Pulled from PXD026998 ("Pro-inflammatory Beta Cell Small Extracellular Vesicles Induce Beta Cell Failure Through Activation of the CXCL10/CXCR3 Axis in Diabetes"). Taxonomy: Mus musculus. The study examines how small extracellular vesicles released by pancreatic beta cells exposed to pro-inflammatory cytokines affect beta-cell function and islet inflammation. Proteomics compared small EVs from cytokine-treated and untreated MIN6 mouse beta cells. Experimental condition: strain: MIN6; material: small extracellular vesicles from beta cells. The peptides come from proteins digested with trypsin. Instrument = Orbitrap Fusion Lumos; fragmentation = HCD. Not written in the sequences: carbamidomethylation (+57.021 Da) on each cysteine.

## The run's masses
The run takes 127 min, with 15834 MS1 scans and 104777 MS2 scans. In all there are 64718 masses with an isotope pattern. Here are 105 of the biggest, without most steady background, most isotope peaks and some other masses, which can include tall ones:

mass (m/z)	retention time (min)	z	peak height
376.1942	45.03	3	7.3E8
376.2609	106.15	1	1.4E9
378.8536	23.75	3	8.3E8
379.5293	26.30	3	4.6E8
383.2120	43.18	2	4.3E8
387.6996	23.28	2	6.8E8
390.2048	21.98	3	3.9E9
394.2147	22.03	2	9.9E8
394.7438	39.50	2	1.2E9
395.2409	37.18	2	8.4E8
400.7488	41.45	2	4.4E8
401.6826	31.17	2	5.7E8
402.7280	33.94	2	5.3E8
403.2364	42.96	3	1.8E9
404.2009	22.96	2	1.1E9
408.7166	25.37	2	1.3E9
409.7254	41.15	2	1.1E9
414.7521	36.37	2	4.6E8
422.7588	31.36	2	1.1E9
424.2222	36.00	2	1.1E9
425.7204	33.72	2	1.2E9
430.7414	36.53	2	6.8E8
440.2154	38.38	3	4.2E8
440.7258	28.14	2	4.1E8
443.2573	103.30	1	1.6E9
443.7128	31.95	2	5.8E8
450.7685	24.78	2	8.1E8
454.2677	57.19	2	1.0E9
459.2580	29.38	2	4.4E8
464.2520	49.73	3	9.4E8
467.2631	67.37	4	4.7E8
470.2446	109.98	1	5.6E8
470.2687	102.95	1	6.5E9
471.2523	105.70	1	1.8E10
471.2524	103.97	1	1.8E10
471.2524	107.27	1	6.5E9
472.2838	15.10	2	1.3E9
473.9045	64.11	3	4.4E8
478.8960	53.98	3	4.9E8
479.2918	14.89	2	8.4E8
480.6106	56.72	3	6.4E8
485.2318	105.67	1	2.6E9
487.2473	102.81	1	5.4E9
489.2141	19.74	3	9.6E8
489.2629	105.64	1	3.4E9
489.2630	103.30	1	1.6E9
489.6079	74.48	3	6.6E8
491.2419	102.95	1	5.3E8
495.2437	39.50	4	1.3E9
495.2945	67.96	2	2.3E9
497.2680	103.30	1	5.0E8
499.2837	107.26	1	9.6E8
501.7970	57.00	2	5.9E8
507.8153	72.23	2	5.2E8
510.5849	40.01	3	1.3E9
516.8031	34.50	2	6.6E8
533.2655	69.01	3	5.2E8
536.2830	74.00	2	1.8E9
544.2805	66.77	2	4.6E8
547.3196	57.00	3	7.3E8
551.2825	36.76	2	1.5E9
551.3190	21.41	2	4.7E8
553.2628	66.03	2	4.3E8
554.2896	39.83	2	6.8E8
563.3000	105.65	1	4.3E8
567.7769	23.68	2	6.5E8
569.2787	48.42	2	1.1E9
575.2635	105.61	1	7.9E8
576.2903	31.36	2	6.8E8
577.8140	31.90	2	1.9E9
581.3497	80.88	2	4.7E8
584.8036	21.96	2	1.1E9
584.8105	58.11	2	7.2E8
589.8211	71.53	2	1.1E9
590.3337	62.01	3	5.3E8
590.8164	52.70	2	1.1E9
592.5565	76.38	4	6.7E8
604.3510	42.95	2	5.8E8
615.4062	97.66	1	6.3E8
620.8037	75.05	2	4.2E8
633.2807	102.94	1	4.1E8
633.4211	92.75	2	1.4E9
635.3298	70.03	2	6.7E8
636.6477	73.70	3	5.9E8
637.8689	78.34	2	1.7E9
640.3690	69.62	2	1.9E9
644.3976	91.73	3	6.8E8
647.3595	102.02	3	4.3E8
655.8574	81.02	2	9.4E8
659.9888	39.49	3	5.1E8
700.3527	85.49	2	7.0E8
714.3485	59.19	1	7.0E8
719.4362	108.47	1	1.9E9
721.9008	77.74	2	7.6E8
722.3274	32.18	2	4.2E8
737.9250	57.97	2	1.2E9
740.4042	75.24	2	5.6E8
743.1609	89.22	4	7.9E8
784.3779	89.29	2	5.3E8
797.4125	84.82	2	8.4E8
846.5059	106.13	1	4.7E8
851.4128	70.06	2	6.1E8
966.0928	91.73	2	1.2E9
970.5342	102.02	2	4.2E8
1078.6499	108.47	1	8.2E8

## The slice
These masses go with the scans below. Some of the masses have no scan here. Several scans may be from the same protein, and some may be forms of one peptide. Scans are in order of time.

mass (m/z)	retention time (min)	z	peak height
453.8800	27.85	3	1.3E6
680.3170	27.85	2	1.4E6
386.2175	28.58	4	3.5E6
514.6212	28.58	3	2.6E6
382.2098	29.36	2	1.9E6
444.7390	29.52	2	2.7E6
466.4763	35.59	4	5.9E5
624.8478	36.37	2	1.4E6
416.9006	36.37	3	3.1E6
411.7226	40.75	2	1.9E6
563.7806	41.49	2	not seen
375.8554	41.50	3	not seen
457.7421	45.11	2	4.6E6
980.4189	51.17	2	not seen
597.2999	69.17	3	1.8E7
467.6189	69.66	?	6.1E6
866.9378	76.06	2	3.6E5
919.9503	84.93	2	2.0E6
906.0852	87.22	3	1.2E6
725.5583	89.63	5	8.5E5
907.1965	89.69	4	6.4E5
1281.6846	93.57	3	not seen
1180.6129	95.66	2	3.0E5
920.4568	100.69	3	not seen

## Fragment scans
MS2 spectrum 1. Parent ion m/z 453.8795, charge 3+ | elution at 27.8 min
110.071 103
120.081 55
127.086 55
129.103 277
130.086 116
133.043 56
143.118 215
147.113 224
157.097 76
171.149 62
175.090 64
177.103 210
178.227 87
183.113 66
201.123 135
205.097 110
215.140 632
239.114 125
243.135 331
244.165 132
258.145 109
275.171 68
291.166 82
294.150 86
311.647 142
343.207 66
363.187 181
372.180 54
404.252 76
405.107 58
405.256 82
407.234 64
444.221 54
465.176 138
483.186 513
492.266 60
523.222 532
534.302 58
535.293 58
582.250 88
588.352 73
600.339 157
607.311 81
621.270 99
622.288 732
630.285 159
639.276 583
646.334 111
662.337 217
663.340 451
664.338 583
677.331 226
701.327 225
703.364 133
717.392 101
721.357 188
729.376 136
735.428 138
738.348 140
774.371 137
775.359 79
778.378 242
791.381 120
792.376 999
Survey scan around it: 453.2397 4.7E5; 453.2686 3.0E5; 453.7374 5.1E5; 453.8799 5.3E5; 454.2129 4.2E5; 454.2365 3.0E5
Fragment ions:
147.11 → y_1
363.19 → y_3
523.22 → y_4
622.29 → y_5
311.65 → y_5^2
721.36 → y_6
778.38 → y_7
239.11 → b_2
483.19 → b_4
582.25 → b_5
639.28 → b_6
738.35 → b_7
129.10 → y_1-H2O
130.09 → y_1-NH3
258.15 → y_2-H2O
465.18 → b_4-H2O
621.27 → b_6-H2O
110.07 → immonium H
133.04 → immonium C(cam)
Best hit: HTEDVGVVCSEK, probability 99%

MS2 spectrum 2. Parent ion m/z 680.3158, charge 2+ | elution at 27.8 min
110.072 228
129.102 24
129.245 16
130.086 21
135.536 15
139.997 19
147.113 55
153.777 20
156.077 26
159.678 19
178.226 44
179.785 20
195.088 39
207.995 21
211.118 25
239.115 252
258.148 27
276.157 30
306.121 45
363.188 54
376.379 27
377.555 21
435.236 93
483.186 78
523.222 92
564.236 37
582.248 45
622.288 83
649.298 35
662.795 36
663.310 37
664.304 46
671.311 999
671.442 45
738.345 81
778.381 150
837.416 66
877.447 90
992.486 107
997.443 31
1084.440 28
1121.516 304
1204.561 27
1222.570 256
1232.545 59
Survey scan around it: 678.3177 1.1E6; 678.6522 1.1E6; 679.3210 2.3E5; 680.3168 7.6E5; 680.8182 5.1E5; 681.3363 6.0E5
Same neutral mass as scan 1, at another charge and at about the same time. Shared peaks include scan 1's b_4, b_5, b_7, y_1, y_3, y_4, y_5 and y_7.
Fragment ions:
147.11 → y_1
276.16 → y_2
363.19 → y_3
523.22 → y_4
622.29 → y_5
778.38 → y_7
877.45 → y_8
992.49 → y_9
1121.52 → y_10
1222.57 → y_11
239.12 → b_2
483.19 → b_4
582.25 → b_5
738.35 → b_7
837.42 → b_8
997.44 → b_9
129.10 → y_1-H2O
130.09 → y_1-NH3
258.15 → y_2-H2O
1204.56 → y_11-H2O
564.24 → b_5-H2O
211.12 → a_2
671.31 → precursor-H2O^2
110.07 → immonium H
Best hit: HTEDVGVVCSEK, probability 99%

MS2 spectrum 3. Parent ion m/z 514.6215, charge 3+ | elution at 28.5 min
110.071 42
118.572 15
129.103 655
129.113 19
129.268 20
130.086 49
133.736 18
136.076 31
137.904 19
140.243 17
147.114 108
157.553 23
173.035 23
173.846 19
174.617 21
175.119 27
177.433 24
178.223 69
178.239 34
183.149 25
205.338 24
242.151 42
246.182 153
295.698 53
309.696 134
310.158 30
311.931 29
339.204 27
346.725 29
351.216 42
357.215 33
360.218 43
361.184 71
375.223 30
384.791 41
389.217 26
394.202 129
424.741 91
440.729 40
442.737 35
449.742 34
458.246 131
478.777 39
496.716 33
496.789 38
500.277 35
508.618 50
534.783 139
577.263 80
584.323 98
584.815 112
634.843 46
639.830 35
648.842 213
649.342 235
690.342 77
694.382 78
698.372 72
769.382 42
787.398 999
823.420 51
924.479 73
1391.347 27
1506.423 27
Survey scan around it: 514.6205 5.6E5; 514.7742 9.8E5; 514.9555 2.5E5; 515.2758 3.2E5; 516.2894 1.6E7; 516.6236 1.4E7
Fragment ions:
147.11 → y_1
246.18 → y_2
375.22 → y_3
694.38 → y_6
823.42 → y_7
924.48 → y_8
309.70 → b_5^2
360.22 → b_6^2
424.74 → b_7^2
534.78 → b_9^2
584.32 → b_10^2
648.84 → b_11^2
698.37 → b_12^2
129.10 → y_1-H2O
130.09 → y_1-NH3
357.22 → y_3-H2O
351.22 → b_6-H2O^2
639.83 → b_11-H2O^2
508.62 → precursor-H2O^3
110.07 → immonium H
129.11 → immonium R
136.08 → immonium Y
649.34 → b_11^2 13C
Best hit: HRKPVTEGYVEVK, probability 99%

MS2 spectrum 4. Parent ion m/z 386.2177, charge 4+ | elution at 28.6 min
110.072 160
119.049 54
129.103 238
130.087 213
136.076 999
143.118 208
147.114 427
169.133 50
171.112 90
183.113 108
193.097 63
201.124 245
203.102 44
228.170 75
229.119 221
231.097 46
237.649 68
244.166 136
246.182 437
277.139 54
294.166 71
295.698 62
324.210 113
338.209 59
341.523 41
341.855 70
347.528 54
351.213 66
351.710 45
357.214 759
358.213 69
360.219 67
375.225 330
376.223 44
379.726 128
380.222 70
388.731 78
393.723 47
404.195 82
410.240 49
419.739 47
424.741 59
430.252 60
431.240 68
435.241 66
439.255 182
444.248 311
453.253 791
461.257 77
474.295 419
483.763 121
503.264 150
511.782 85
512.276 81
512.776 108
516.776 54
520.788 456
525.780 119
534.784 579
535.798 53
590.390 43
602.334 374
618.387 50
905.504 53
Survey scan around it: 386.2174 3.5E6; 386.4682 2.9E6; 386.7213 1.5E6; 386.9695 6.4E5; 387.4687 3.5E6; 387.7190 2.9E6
Same neutral mass as scan 3, in a different charge state and at about the same time. Recurring here: that scan's b_6^2, b_7^2, b_9^2, y_1, y_2 and y_3.
Fragment ions:
147.11 → y_1
246.18 → y_2
375.23 → y_3
474.30 → y_4
237.65 → y_4^2
512.28 → y_9^2
294.17 → b_2
618.39 → b_5
360.22 → b_6^2
424.74 → b_7^2
905.50 → b_8
453.25 → b_8^2
534.78 → b_9^2
129.10 → y_1-H2O
130.09 → y_1-NH3
228.17 → y_2-H2O
357.21 → y_3-H2O
503.26 → y_9-H2O^2
277.14 → b_2-NH3
351.21 → b_6-H2O^2
351.71 → b_6-NH3^2
444.25 → b_8-H2O^2
525.78 → b_9-H2O^2
590.39 → a_5
183.11 → int VT-H2O
201.12 → int VT
203.10 → int TE-CO
229.12 → int VE
231.10 → int TE
110.07 → immonium H
136.08 → immonium Y
Best hit: HRKPVTEGYVEVK, probability 99%

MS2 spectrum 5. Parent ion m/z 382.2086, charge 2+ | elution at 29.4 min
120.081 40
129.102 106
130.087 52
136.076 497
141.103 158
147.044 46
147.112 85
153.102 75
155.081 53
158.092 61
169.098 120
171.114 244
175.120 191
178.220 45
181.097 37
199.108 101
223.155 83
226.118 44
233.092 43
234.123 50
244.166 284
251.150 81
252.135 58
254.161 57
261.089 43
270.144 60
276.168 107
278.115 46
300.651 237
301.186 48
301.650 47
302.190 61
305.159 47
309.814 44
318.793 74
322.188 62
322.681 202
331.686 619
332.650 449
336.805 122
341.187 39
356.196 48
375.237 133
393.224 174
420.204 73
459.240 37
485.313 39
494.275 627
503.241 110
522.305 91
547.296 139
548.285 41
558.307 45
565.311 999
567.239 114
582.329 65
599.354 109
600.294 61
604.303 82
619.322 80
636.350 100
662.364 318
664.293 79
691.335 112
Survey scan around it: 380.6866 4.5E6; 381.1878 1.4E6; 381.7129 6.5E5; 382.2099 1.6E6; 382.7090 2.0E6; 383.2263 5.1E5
Fragment ions:
175.12 → y_1
322.19 → y_2
393.22 → y_3
494.28 → y_4
565.31 → y_5
662.36 → y_6
331.69 → y_6^2
199.11 → b_2
270.14 → b_3
158.09 → y_1-NH3
305.16 → y_2-NH3
547.30 → y_5-H2O
548.29 → y_5-NH3
322.68 → y_6-H2O^2
181.10 → b_2-H2O
252.14 → b_3-H2O
171.11 → a_2
141.10 → int PA-CO
169.10 → int PA
120.08 → immonium F
Best hit: TPATAFR, probability 99%

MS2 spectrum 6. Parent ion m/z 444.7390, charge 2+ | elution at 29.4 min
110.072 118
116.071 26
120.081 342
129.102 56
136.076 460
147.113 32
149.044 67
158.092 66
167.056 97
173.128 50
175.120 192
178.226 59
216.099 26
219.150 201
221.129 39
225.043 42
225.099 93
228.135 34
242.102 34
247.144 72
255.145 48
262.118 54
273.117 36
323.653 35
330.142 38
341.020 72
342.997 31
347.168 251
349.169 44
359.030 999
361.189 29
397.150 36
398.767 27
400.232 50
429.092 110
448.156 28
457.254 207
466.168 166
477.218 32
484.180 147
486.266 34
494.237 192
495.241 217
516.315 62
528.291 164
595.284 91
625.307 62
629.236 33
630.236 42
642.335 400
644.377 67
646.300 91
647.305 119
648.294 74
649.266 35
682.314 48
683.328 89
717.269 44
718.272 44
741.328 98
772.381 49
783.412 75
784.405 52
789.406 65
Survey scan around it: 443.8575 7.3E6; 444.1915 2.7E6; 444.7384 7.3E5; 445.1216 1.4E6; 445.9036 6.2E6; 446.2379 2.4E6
Fragment ions:
175.12 → y_1
400.23 → y_4
457.25 → y_5
528.29 → y_6
642.34 → y_7
789.41 → y_8
247.14 → b_2
361.19 → b_3
158.09 → y_1-NH3
255.15 → y_2-NH3
625.31 → y_7-NH3
772.38 → y_8-NH3
219.15 → a_2
120.08 → immonium F
Best hit: VFNAGGAPR, probability 99%
Probable second peptide in the scan: HSDGSYSTFGDR (3+, m/z 443.52): b_2 225.10, y_3 347.17, b_4 397.15, b_5 484.18, y_4 494.24, y_5 595.28, y_6 682.31

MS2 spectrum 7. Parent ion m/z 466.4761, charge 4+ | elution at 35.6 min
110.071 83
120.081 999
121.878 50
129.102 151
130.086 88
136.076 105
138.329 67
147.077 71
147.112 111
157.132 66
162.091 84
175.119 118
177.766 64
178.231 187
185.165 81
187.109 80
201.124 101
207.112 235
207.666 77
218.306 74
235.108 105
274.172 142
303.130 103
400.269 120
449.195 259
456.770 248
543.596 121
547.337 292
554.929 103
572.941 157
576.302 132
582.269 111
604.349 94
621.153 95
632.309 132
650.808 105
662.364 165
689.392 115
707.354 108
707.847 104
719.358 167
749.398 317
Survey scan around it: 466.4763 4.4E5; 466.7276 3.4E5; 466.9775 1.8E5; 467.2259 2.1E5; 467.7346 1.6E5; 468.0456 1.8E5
Fragment ions:
147.11 → y_1
400.27 → y_3
547.34 → y_4
274.17 → y_4^2
662.36 → y_5
749.40 → y_6
582.27 → y_10^2
650.81 → y_11^2
707.35 → y_12^2
543.60 → y_14^3
235.11 → b_2
129.10 → y_1-H2O
130.09 → y_1-NH3
207.11 → a_2
303.13 → int SSQ
110.07 → immonium H
120.08 → immonium F
Best hit: FSSQIHNN(deam)GQSDFRPK, probability 75% / FSSQIHN(deam)NGQSDFRPK, probability 20%

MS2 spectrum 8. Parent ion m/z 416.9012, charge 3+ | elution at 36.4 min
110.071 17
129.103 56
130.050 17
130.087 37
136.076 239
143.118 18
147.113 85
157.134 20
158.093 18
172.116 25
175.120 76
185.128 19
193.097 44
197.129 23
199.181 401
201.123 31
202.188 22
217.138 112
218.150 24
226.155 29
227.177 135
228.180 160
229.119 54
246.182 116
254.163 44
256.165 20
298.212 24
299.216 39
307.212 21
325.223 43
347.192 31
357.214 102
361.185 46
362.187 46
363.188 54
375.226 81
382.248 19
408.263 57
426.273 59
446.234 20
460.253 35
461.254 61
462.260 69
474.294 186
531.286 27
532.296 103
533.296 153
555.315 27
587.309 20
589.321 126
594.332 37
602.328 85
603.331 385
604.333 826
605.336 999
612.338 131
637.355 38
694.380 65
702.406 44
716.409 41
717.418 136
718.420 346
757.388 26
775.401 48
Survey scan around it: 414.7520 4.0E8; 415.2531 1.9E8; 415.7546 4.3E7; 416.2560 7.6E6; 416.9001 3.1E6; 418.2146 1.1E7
Compared with scan 4, this peptide measures about 293.16 Da lighter. The peaks in common include scan 4's y_1, y_2, y_3 and y_4. Moved by the same mass: that scan's b_5 to 325.22 (b_3 here), b_8 to 612.34 (b_6 here).
Fragment ions:
147.11 → y_1
246.18 → y_2
375.23 → y_3
474.29 → y_4
637.36 → y_5
694.38 → y_6
226.16 → b_2
325.22 → b_3
426.27 → b_4
555.32 → b_5
612.34 → b_6
775.40 → b_7
129.10 → y_1-H2O
130.09 → y_1-NH3
357.21 → y_3-H2O
307.21 → b_3-H2O
408.26 → b_4-H2O
594.33 → b_6-H2O
757.39 → b_7-H2O
136.08 → immonium Y
Best hit: KPVTEGYVEVK, probability 99%

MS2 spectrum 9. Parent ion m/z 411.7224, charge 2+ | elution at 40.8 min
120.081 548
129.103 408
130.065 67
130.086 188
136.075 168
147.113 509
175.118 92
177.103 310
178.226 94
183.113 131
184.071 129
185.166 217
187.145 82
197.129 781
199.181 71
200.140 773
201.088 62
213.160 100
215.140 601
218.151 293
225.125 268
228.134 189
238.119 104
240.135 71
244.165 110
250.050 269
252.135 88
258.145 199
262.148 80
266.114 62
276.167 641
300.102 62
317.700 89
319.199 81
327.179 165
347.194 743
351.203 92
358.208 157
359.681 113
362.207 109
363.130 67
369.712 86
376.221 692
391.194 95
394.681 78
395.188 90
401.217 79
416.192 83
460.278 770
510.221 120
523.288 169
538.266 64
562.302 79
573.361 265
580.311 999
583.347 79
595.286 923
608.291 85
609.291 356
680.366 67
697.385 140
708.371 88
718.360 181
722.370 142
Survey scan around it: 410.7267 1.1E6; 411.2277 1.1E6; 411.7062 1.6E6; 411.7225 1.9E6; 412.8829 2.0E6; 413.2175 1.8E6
Fragment ions:
147.11 → y_1
218.15 → y_2
319.20 → y_3
376.22 → y_4
523.29 → y_5
262.15 → y_5^2
580.31 → y_6
129.10 → y_1-H2O
130.09 → y_1-NH3
200.14 → y_2-H2O
358.21 → y_4-H2O
562.30 → y_6-H2O
225.13 → b_2-H2O
215.14 → a_2
120.08 → immonium F
Best hit: ELGFGTAK, probability 99%

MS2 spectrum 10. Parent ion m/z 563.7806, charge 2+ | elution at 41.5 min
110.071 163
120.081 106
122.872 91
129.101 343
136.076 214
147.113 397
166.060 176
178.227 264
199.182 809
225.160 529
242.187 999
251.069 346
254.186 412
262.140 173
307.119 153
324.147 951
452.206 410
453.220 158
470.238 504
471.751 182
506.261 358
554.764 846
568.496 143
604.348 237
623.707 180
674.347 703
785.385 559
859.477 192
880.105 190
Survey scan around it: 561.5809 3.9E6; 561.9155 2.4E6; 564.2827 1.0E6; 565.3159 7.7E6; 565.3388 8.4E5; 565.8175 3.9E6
Fragment ions:
147.11 → y_1
262.14 → y_2
506.26 → y_4
674.35 → y_6
470.24 → y_8^2
324.15 → b_2
452.21 → b_3
129.10 → y_1-H2O
785.39 → y_7-NH3
554.76 → precursor-NH3^2
110.07 → immonium H
120.08 → immonium F
Best hit: WHQPAPFDK selected as M+1, probability 99%

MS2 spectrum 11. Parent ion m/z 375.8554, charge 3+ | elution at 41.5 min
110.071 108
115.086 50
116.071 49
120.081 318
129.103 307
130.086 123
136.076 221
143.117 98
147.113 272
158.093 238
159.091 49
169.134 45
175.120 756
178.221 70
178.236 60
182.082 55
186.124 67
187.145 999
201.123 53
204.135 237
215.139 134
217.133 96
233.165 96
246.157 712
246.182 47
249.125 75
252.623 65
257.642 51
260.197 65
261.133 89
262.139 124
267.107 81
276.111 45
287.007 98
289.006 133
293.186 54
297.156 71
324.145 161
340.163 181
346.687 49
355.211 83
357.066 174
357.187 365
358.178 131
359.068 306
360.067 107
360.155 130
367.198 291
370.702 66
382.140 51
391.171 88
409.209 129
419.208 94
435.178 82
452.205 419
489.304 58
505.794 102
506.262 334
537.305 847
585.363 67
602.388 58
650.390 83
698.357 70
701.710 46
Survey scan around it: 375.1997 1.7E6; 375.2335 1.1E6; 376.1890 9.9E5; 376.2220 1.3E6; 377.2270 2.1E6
Fragment ions:
147.11 → y_1
262.14 → y_2
409.21 → y_3
506.26 → y_4
324.15 → b_2
452.21 → b_3
129.10 → y_1-H2O
130.09 → y_1-NH3
435.18 → b_3-NH3
110.07 → immonium H
120.08 → immonium F
159.09 → immonium W
Best hit: WHQPAPFDK, probability 99%

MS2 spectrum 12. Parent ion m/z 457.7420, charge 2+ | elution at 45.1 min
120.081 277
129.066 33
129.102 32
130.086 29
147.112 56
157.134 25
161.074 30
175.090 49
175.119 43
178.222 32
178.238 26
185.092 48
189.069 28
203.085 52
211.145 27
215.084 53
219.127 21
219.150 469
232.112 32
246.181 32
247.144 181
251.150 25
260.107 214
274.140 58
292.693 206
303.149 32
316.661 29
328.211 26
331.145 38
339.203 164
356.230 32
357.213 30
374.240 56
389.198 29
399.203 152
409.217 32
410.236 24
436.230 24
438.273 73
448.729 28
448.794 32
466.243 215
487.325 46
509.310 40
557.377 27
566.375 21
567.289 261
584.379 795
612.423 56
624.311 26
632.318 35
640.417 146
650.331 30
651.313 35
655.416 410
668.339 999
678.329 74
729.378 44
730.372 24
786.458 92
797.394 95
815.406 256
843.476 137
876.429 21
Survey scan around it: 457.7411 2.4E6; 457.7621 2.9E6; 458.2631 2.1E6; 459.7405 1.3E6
Fragment ions:
175.12 → y_1
409.22 → y_3
466.24 → y_4
567.29 → y_5
668.34 → y_6
815.41 → y_7
247.14 → b_2
650.33 → y_6-H2O
651.31 → y_6-NH3
797.39 → y_7-H2O
399.20 → y_7-H2O^2
219.15 → a_2
448.73 → precursor-H2O^2
120.08 → immonium F
Best hit: VFTTGFSR, probability 99%
Probable second peptide in the scan: AGMAPLQVK (2+, m/z 457.76): b_2 129.07, y_1 147.11, y_2 246.18, b_3 260.11, b_4 331.15, y_3 374.24, y_4 487.33, y_5 584.38, y_6 655.42, y_7 786.46, y_8 843.48

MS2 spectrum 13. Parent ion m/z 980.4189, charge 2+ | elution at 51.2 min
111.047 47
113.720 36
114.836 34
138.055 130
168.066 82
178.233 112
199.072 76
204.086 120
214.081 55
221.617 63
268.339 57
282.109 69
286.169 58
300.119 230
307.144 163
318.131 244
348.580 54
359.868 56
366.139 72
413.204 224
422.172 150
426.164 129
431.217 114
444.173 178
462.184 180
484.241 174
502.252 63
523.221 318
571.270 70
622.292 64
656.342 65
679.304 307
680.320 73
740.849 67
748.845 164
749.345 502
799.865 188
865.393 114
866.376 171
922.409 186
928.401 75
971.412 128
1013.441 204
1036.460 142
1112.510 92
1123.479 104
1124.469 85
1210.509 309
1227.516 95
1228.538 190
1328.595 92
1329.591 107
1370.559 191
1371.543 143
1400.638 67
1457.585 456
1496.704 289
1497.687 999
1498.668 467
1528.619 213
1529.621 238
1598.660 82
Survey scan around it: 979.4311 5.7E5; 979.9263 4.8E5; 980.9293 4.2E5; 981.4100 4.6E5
Fragment ions:
307.14 → y_2
422.17 → y_3
523.22 → y_4
622.29 → y_5
679.30 → y_6
865.39 → y_7
922.41 → y_8
1036.46 → y_9
1123.48 → y_10
1210.51 → y_11
1370.56 → y_12
1457.59 → y_13
1528.62 → y_14
318.13 → b_3
431.22 → b_4
502.25 → b_5
199.07 → b_2-H2O
300.12 → b_3-H2O
413.20 → b_4-H2O
484.24 → b_5-H2O
571.27 → b_6-H2O
971.41 → precursor-NH3^2
1529.62 → y_14 13C
Best hit: ESTLASCSSNGWGVTDCK selected as M+1, probability 99%

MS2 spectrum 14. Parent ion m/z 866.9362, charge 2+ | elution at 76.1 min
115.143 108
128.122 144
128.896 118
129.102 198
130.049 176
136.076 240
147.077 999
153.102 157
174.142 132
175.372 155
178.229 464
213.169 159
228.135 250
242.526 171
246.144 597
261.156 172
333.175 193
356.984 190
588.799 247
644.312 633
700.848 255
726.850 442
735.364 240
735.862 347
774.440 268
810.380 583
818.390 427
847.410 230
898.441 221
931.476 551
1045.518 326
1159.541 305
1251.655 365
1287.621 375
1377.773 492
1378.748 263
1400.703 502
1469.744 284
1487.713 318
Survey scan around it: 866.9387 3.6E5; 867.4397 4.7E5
Fragment ions:
147.08 → y_1
246.14 → y_2
333.18 → y_3
818.39 → b_7
931.48 → b_8
1045.52 → b_9
1159.54 → b_10
1287.62 → b_11
644.31 → b_11^2
1400.70 → b_12
700.85 → b_12^2
1487.71 → b_13
130.05 → y_1-NH3
228.14 → y_2-H2O
1469.74 → b_13-H2O
735.36 → b_13-H2O^2
735.86 → b_13-NH3^2
Best hit: FEHFSGLLNNQLSVQ, probability 99%

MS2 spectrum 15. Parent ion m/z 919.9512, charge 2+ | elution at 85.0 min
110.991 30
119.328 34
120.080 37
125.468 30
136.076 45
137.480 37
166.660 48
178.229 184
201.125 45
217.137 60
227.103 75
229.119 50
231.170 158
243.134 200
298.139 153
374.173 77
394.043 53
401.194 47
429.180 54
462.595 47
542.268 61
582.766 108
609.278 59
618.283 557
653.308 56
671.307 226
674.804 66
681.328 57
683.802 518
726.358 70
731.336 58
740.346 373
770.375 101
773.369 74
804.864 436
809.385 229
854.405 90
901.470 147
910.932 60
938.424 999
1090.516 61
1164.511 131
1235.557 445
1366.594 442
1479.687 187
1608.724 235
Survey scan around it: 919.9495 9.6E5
Fragment ions:
231.17 → y_2
901.47 → y_8
681.33 → b_6
809.39 → b_8
938.42 → b_9
1164.51 → b_11
582.77 → b_11^2
1235.56 → b_12
618.28 → b_12^2
1366.59 → b_13
683.80 → b_13^2
1479.69 → b_14
740.35 → b_14^2
1608.72 → b_15
804.86 → b_15^2
854.41 → b_16^2
609.28 → b_12-H2O^2
674.80 → b_13-H2O^2
731.34 → b_14-H2O^2
910.93 → precursor-H2O^2
201.13 → int EV-CO
227.10 → int EP
229.12 → int EV
243.13 → int LE
298.14 → int AEP
374.17 → int MLE
429.18 → int PEAM
542.27 → int PEAML
671.31 → int PEAMLE
Best hit: VHVSEEGAEPEAMLEVL, probability 99%

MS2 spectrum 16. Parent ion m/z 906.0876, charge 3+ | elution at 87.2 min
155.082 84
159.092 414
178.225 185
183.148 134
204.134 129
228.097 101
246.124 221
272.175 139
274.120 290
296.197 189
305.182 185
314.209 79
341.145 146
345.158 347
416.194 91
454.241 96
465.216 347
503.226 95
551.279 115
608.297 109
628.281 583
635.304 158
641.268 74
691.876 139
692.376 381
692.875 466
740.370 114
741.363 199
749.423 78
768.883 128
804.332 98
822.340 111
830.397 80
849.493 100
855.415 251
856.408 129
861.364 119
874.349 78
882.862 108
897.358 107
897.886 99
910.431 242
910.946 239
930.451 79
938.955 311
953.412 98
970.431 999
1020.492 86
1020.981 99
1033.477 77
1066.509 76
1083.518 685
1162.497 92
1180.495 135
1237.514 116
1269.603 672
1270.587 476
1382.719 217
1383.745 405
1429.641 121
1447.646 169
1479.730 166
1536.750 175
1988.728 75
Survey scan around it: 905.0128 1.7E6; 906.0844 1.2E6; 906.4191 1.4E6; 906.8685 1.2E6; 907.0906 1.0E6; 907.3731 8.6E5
Fragment ions:
204.13 → y_2
305.18 → y_3
465.22 → y_4
628.28 → y_5
741.36 → y_6
855.42 → y_7
970.43 → y_8
1083.52 → y_9
1269.60 → y_10
635.30 → y_10^2
1479.73 → y_12
740.37 → y_12^2
1536.75 → y_13
768.88 → y_13^2
910.43 → y_16^2
938.96 → y_17^2
1020.49 → y_18^2
274.12 → b_2
345.16 → b_3
416.19 → b_4
503.23 → b_5
897.36 → b_9
1180.50 → b_12
1237.51 → b_13
1447.65 → b_15
953.41 → y_8-NH3
1066.51 → y_9-NH3
930.45 → y_17-NH3^2
822.34 → b_8-H2O
1162.50 → b_12-H2O
1429.64 → b_15-H2O
246.12 → a_2
155.08 → int GP
341.15 → int GPGE
159.09 → immonium W
Best hit: SWAASSSYGPGEGPIWLDNIYCTGK, probability 99%

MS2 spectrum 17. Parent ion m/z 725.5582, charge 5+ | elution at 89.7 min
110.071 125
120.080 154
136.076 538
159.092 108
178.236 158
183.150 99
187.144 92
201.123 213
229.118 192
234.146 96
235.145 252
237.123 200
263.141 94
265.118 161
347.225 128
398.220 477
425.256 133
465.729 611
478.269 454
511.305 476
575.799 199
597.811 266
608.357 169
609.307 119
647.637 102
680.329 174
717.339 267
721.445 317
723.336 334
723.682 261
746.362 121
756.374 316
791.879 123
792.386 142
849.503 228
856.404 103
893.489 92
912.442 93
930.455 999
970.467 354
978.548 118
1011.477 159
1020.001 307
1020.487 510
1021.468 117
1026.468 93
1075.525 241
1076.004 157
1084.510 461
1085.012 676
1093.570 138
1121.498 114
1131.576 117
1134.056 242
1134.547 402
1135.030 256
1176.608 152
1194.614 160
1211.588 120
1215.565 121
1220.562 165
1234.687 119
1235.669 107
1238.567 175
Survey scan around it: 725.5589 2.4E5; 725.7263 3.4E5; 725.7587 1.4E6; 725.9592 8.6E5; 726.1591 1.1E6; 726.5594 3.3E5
Fragment ions:
234.15 → y_2
478.27 → y_4
609.31 → y_5
746.36 → y_6
930.46 → y_8
465.73 → y_8^2
723.34 → y_12^2
791.88 → y_13^2
856.40 → y_14^2
970.47 → y_16^2
1020.00 → y_17^2
680.33 → y_17^3
1084.51 → y_18^2
1134.06 → y_19^2
756.37 → y_19^3
1215.57 → y_20^2
398.22 → b_3
511.31 → b_4
608.36 → b_5
721.45 → b_6
849.50 → b_7
425.26 → b_7^2
978.55 → b_8
1093.57 → b_9
1194.61 → b_10
597.81 → b_10^2
912.44 → y_8-H2O
1011.48 → y_17-NH3^2
1075.53 → y_18-H2O^2
1076.00 → y_18-NH3^2
1176.61 → b_10-H2O
201.12 → int TV
229.12 → int VE
235.15 → int YV-CO
237.12 → int TY-CO
263.14 → int YV
265.12 → int TY
110.07 → immonium H
120.08 → immonium F
136.08 → immonium Y
159.09 → immonium W
792.39 → y_13^2 13C
1085.01 → y_18^2 13C
Best hit: IFHLPLQEDTYVEVDLEHEWTVPSHMPFSK, probability 99%

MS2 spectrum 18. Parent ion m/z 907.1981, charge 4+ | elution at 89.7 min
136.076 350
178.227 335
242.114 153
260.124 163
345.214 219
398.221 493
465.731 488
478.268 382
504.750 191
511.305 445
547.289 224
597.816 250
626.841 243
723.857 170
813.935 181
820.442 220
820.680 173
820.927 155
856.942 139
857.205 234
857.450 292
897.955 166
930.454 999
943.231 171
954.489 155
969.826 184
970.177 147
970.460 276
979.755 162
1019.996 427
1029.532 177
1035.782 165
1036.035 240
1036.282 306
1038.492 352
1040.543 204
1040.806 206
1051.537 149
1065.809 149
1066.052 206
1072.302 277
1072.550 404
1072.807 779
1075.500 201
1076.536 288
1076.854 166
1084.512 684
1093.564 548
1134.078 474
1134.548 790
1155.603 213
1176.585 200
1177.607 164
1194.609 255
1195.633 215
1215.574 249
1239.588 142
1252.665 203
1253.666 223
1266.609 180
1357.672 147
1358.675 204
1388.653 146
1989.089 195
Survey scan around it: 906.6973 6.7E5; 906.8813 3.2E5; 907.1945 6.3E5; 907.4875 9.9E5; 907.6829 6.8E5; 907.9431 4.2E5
Fragment ions:
478.27 → y_4
930.45 → y_8
465.73 → y_8^2
1029.53 → y_9
970.46 → y_16^2
1020.00 → y_17^2
1084.51 → y_18^2
1215.57 → y_20^2
1038.49 → y_26^3
398.22 → b_3
511.31 → b_4
1093.56 → b_9
547.29 → b_9^2
1194.61 → b_10
597.82 → b_10^2
1357.67 → b_11
1075.50 → y_18-H2O^2
1076.54 → b_9-NH3
1177.61 → b_10-NH3
136.08 → immonium Y
1358.68 → b_11 13C
Best hit: IFHLPLQEDTYVEVDLEHEWTVPSHMPFSK selected as M+2, probability 90%

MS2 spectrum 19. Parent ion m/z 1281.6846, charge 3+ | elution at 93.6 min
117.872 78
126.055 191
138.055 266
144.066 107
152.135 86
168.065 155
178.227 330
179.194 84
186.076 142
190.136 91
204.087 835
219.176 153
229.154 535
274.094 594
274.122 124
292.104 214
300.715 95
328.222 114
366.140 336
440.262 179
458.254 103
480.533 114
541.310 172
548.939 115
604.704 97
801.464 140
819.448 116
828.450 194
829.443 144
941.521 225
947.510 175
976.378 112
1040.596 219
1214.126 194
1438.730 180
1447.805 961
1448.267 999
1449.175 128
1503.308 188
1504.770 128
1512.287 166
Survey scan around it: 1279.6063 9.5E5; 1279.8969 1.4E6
Fragment ions: no ion series assigned
Best hit: unknown

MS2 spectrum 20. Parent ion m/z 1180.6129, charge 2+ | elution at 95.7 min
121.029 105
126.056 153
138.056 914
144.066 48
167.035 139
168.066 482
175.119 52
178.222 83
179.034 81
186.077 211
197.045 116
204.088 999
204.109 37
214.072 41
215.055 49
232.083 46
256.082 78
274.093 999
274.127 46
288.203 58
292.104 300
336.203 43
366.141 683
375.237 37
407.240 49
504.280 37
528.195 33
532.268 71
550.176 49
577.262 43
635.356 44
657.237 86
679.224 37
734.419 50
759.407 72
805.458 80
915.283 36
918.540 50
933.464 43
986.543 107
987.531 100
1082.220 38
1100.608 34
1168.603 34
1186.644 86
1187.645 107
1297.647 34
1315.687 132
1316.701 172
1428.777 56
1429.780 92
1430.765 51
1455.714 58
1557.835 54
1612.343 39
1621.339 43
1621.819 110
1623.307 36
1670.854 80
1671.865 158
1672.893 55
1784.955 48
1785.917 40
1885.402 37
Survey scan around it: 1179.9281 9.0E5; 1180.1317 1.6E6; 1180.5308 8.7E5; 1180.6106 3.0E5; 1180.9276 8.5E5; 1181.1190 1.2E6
Fragment ions:
175.12 → y_1
288.20 → y_2
532.27 → y_4
759.41 → y_6
986.54 → y_8
1186.64 → y_10
1315.69 → y_11
1428.78 → y_12
1670.85 → y_14
577.26 → b_5
1187.65 → y_10 13C
1316.70 → y_11 13C
1429.78 → y_12 13C
1671.87 → y_14 13C
Best hit: FDNSLINQIESLNIQVEDIR, probability 90%

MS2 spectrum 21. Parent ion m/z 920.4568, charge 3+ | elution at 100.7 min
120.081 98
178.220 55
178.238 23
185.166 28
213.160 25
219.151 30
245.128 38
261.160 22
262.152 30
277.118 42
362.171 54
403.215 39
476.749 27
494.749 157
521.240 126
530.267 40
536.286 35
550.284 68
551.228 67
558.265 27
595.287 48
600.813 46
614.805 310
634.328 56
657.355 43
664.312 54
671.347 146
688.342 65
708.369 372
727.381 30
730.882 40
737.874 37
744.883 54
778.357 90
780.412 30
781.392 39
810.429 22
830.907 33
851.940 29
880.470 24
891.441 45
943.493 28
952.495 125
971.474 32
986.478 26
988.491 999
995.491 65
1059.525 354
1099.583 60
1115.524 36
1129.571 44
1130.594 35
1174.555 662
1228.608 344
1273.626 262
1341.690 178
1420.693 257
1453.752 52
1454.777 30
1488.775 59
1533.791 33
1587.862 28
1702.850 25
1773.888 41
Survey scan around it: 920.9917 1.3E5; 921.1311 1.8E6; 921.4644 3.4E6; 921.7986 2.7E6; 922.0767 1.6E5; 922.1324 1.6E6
Fragment ions:
262.15 → y_2
1115.52 → b_10
558.27 → b_10^2
1228.61 → b_11
614.81 → b_11^2
688.34 → b_12^2
1488.78 → b_13
744.88 → b_13^2
780.41 → b_14^2
245.13 → y_2-NH3
362.17 → b_7-H2O^2
120.08 → immonium F
Best hit: AHEGARPM(ox)RAIFLADGNVFTTGFSR plus a sodium ion in place of a proton (+21.982 Da), site not determined, probability 40%

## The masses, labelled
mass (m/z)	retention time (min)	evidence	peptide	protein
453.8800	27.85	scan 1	HTEDVGVVCSEK	Loxl2
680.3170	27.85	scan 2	HTEDVGVVCSEK	Loxl2
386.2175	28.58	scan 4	HRKPVTEGYVEVK	Loxl2
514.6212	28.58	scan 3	HRKPVTEGYVEVK	Loxl2
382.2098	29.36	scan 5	TPATAFR	Reln
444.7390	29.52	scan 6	VFNAGGAPR	Cad
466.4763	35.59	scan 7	FSSQIHNN(deam)GQSDFRPK (site uncertain)	Loxl2
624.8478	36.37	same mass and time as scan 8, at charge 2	KPVTEGYVEVK	Loxl2
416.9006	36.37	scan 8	KPVTEGYVEVK	Loxl2
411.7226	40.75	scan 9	ELGFGTAK	Loxl2
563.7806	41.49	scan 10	WHQPAPFDK selected as M+1	Reln
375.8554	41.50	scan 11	WHQPAPFDK	Reln
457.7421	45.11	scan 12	VFTTGFSR	Coro1c (or a close relative)
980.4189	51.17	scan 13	ESTLASCSSNGWGVTDCK selected as M+1	Loxl2
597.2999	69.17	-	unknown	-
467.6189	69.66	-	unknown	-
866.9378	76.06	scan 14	FEHFSGLLNNQLSVQ	Loxl2
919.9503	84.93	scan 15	VHVSEEGAEPEAMLEVL	-
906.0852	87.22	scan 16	SWAASSSYGPGEGPIWLDNIYCTGK	Loxl2
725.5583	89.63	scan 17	IFHLPLQEDTYVEVDLEHEWTVPSHMPFSK	Cad
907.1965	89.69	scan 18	IFHLPLQEDTYVEVDLEHEWTVPSHMPFSK selected as M+2	Cad
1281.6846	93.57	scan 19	unknown	-
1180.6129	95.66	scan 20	FDNSLINQIESLNIQVEDIR	Loxl2
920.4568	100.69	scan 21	AHEGARPM(ox)RAIFLADGNVFTTGFSR + a sodium ion in place of a proton (+21.982 Da) (site open) (only a guess)	Coro1c, if the peptide is right

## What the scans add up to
- Scans 1, 2, 3, 4, 7, 8, 9, 13, 14, 16 and 20: 9 peptides of Lysyl oxidase homolog 2 (Loxl2, P58022). These scans cover residues 110-164, 171-190, 200-212, 369-376, 601-616 and 762-776 of its 776 residues.
- Scans 5, 10 and 11: 2 peptides of Reelin (Reln, Q60841). These scans cover residues 1571-1577 and 2459-2467 of its 3461 residues.
- Scans 6, 17 and 18: 2 peptides of Multifunctional protein CAD (Cad, B2RQC6). These scans cover residues 169-177 and 1739-1768 of its 2225 residues.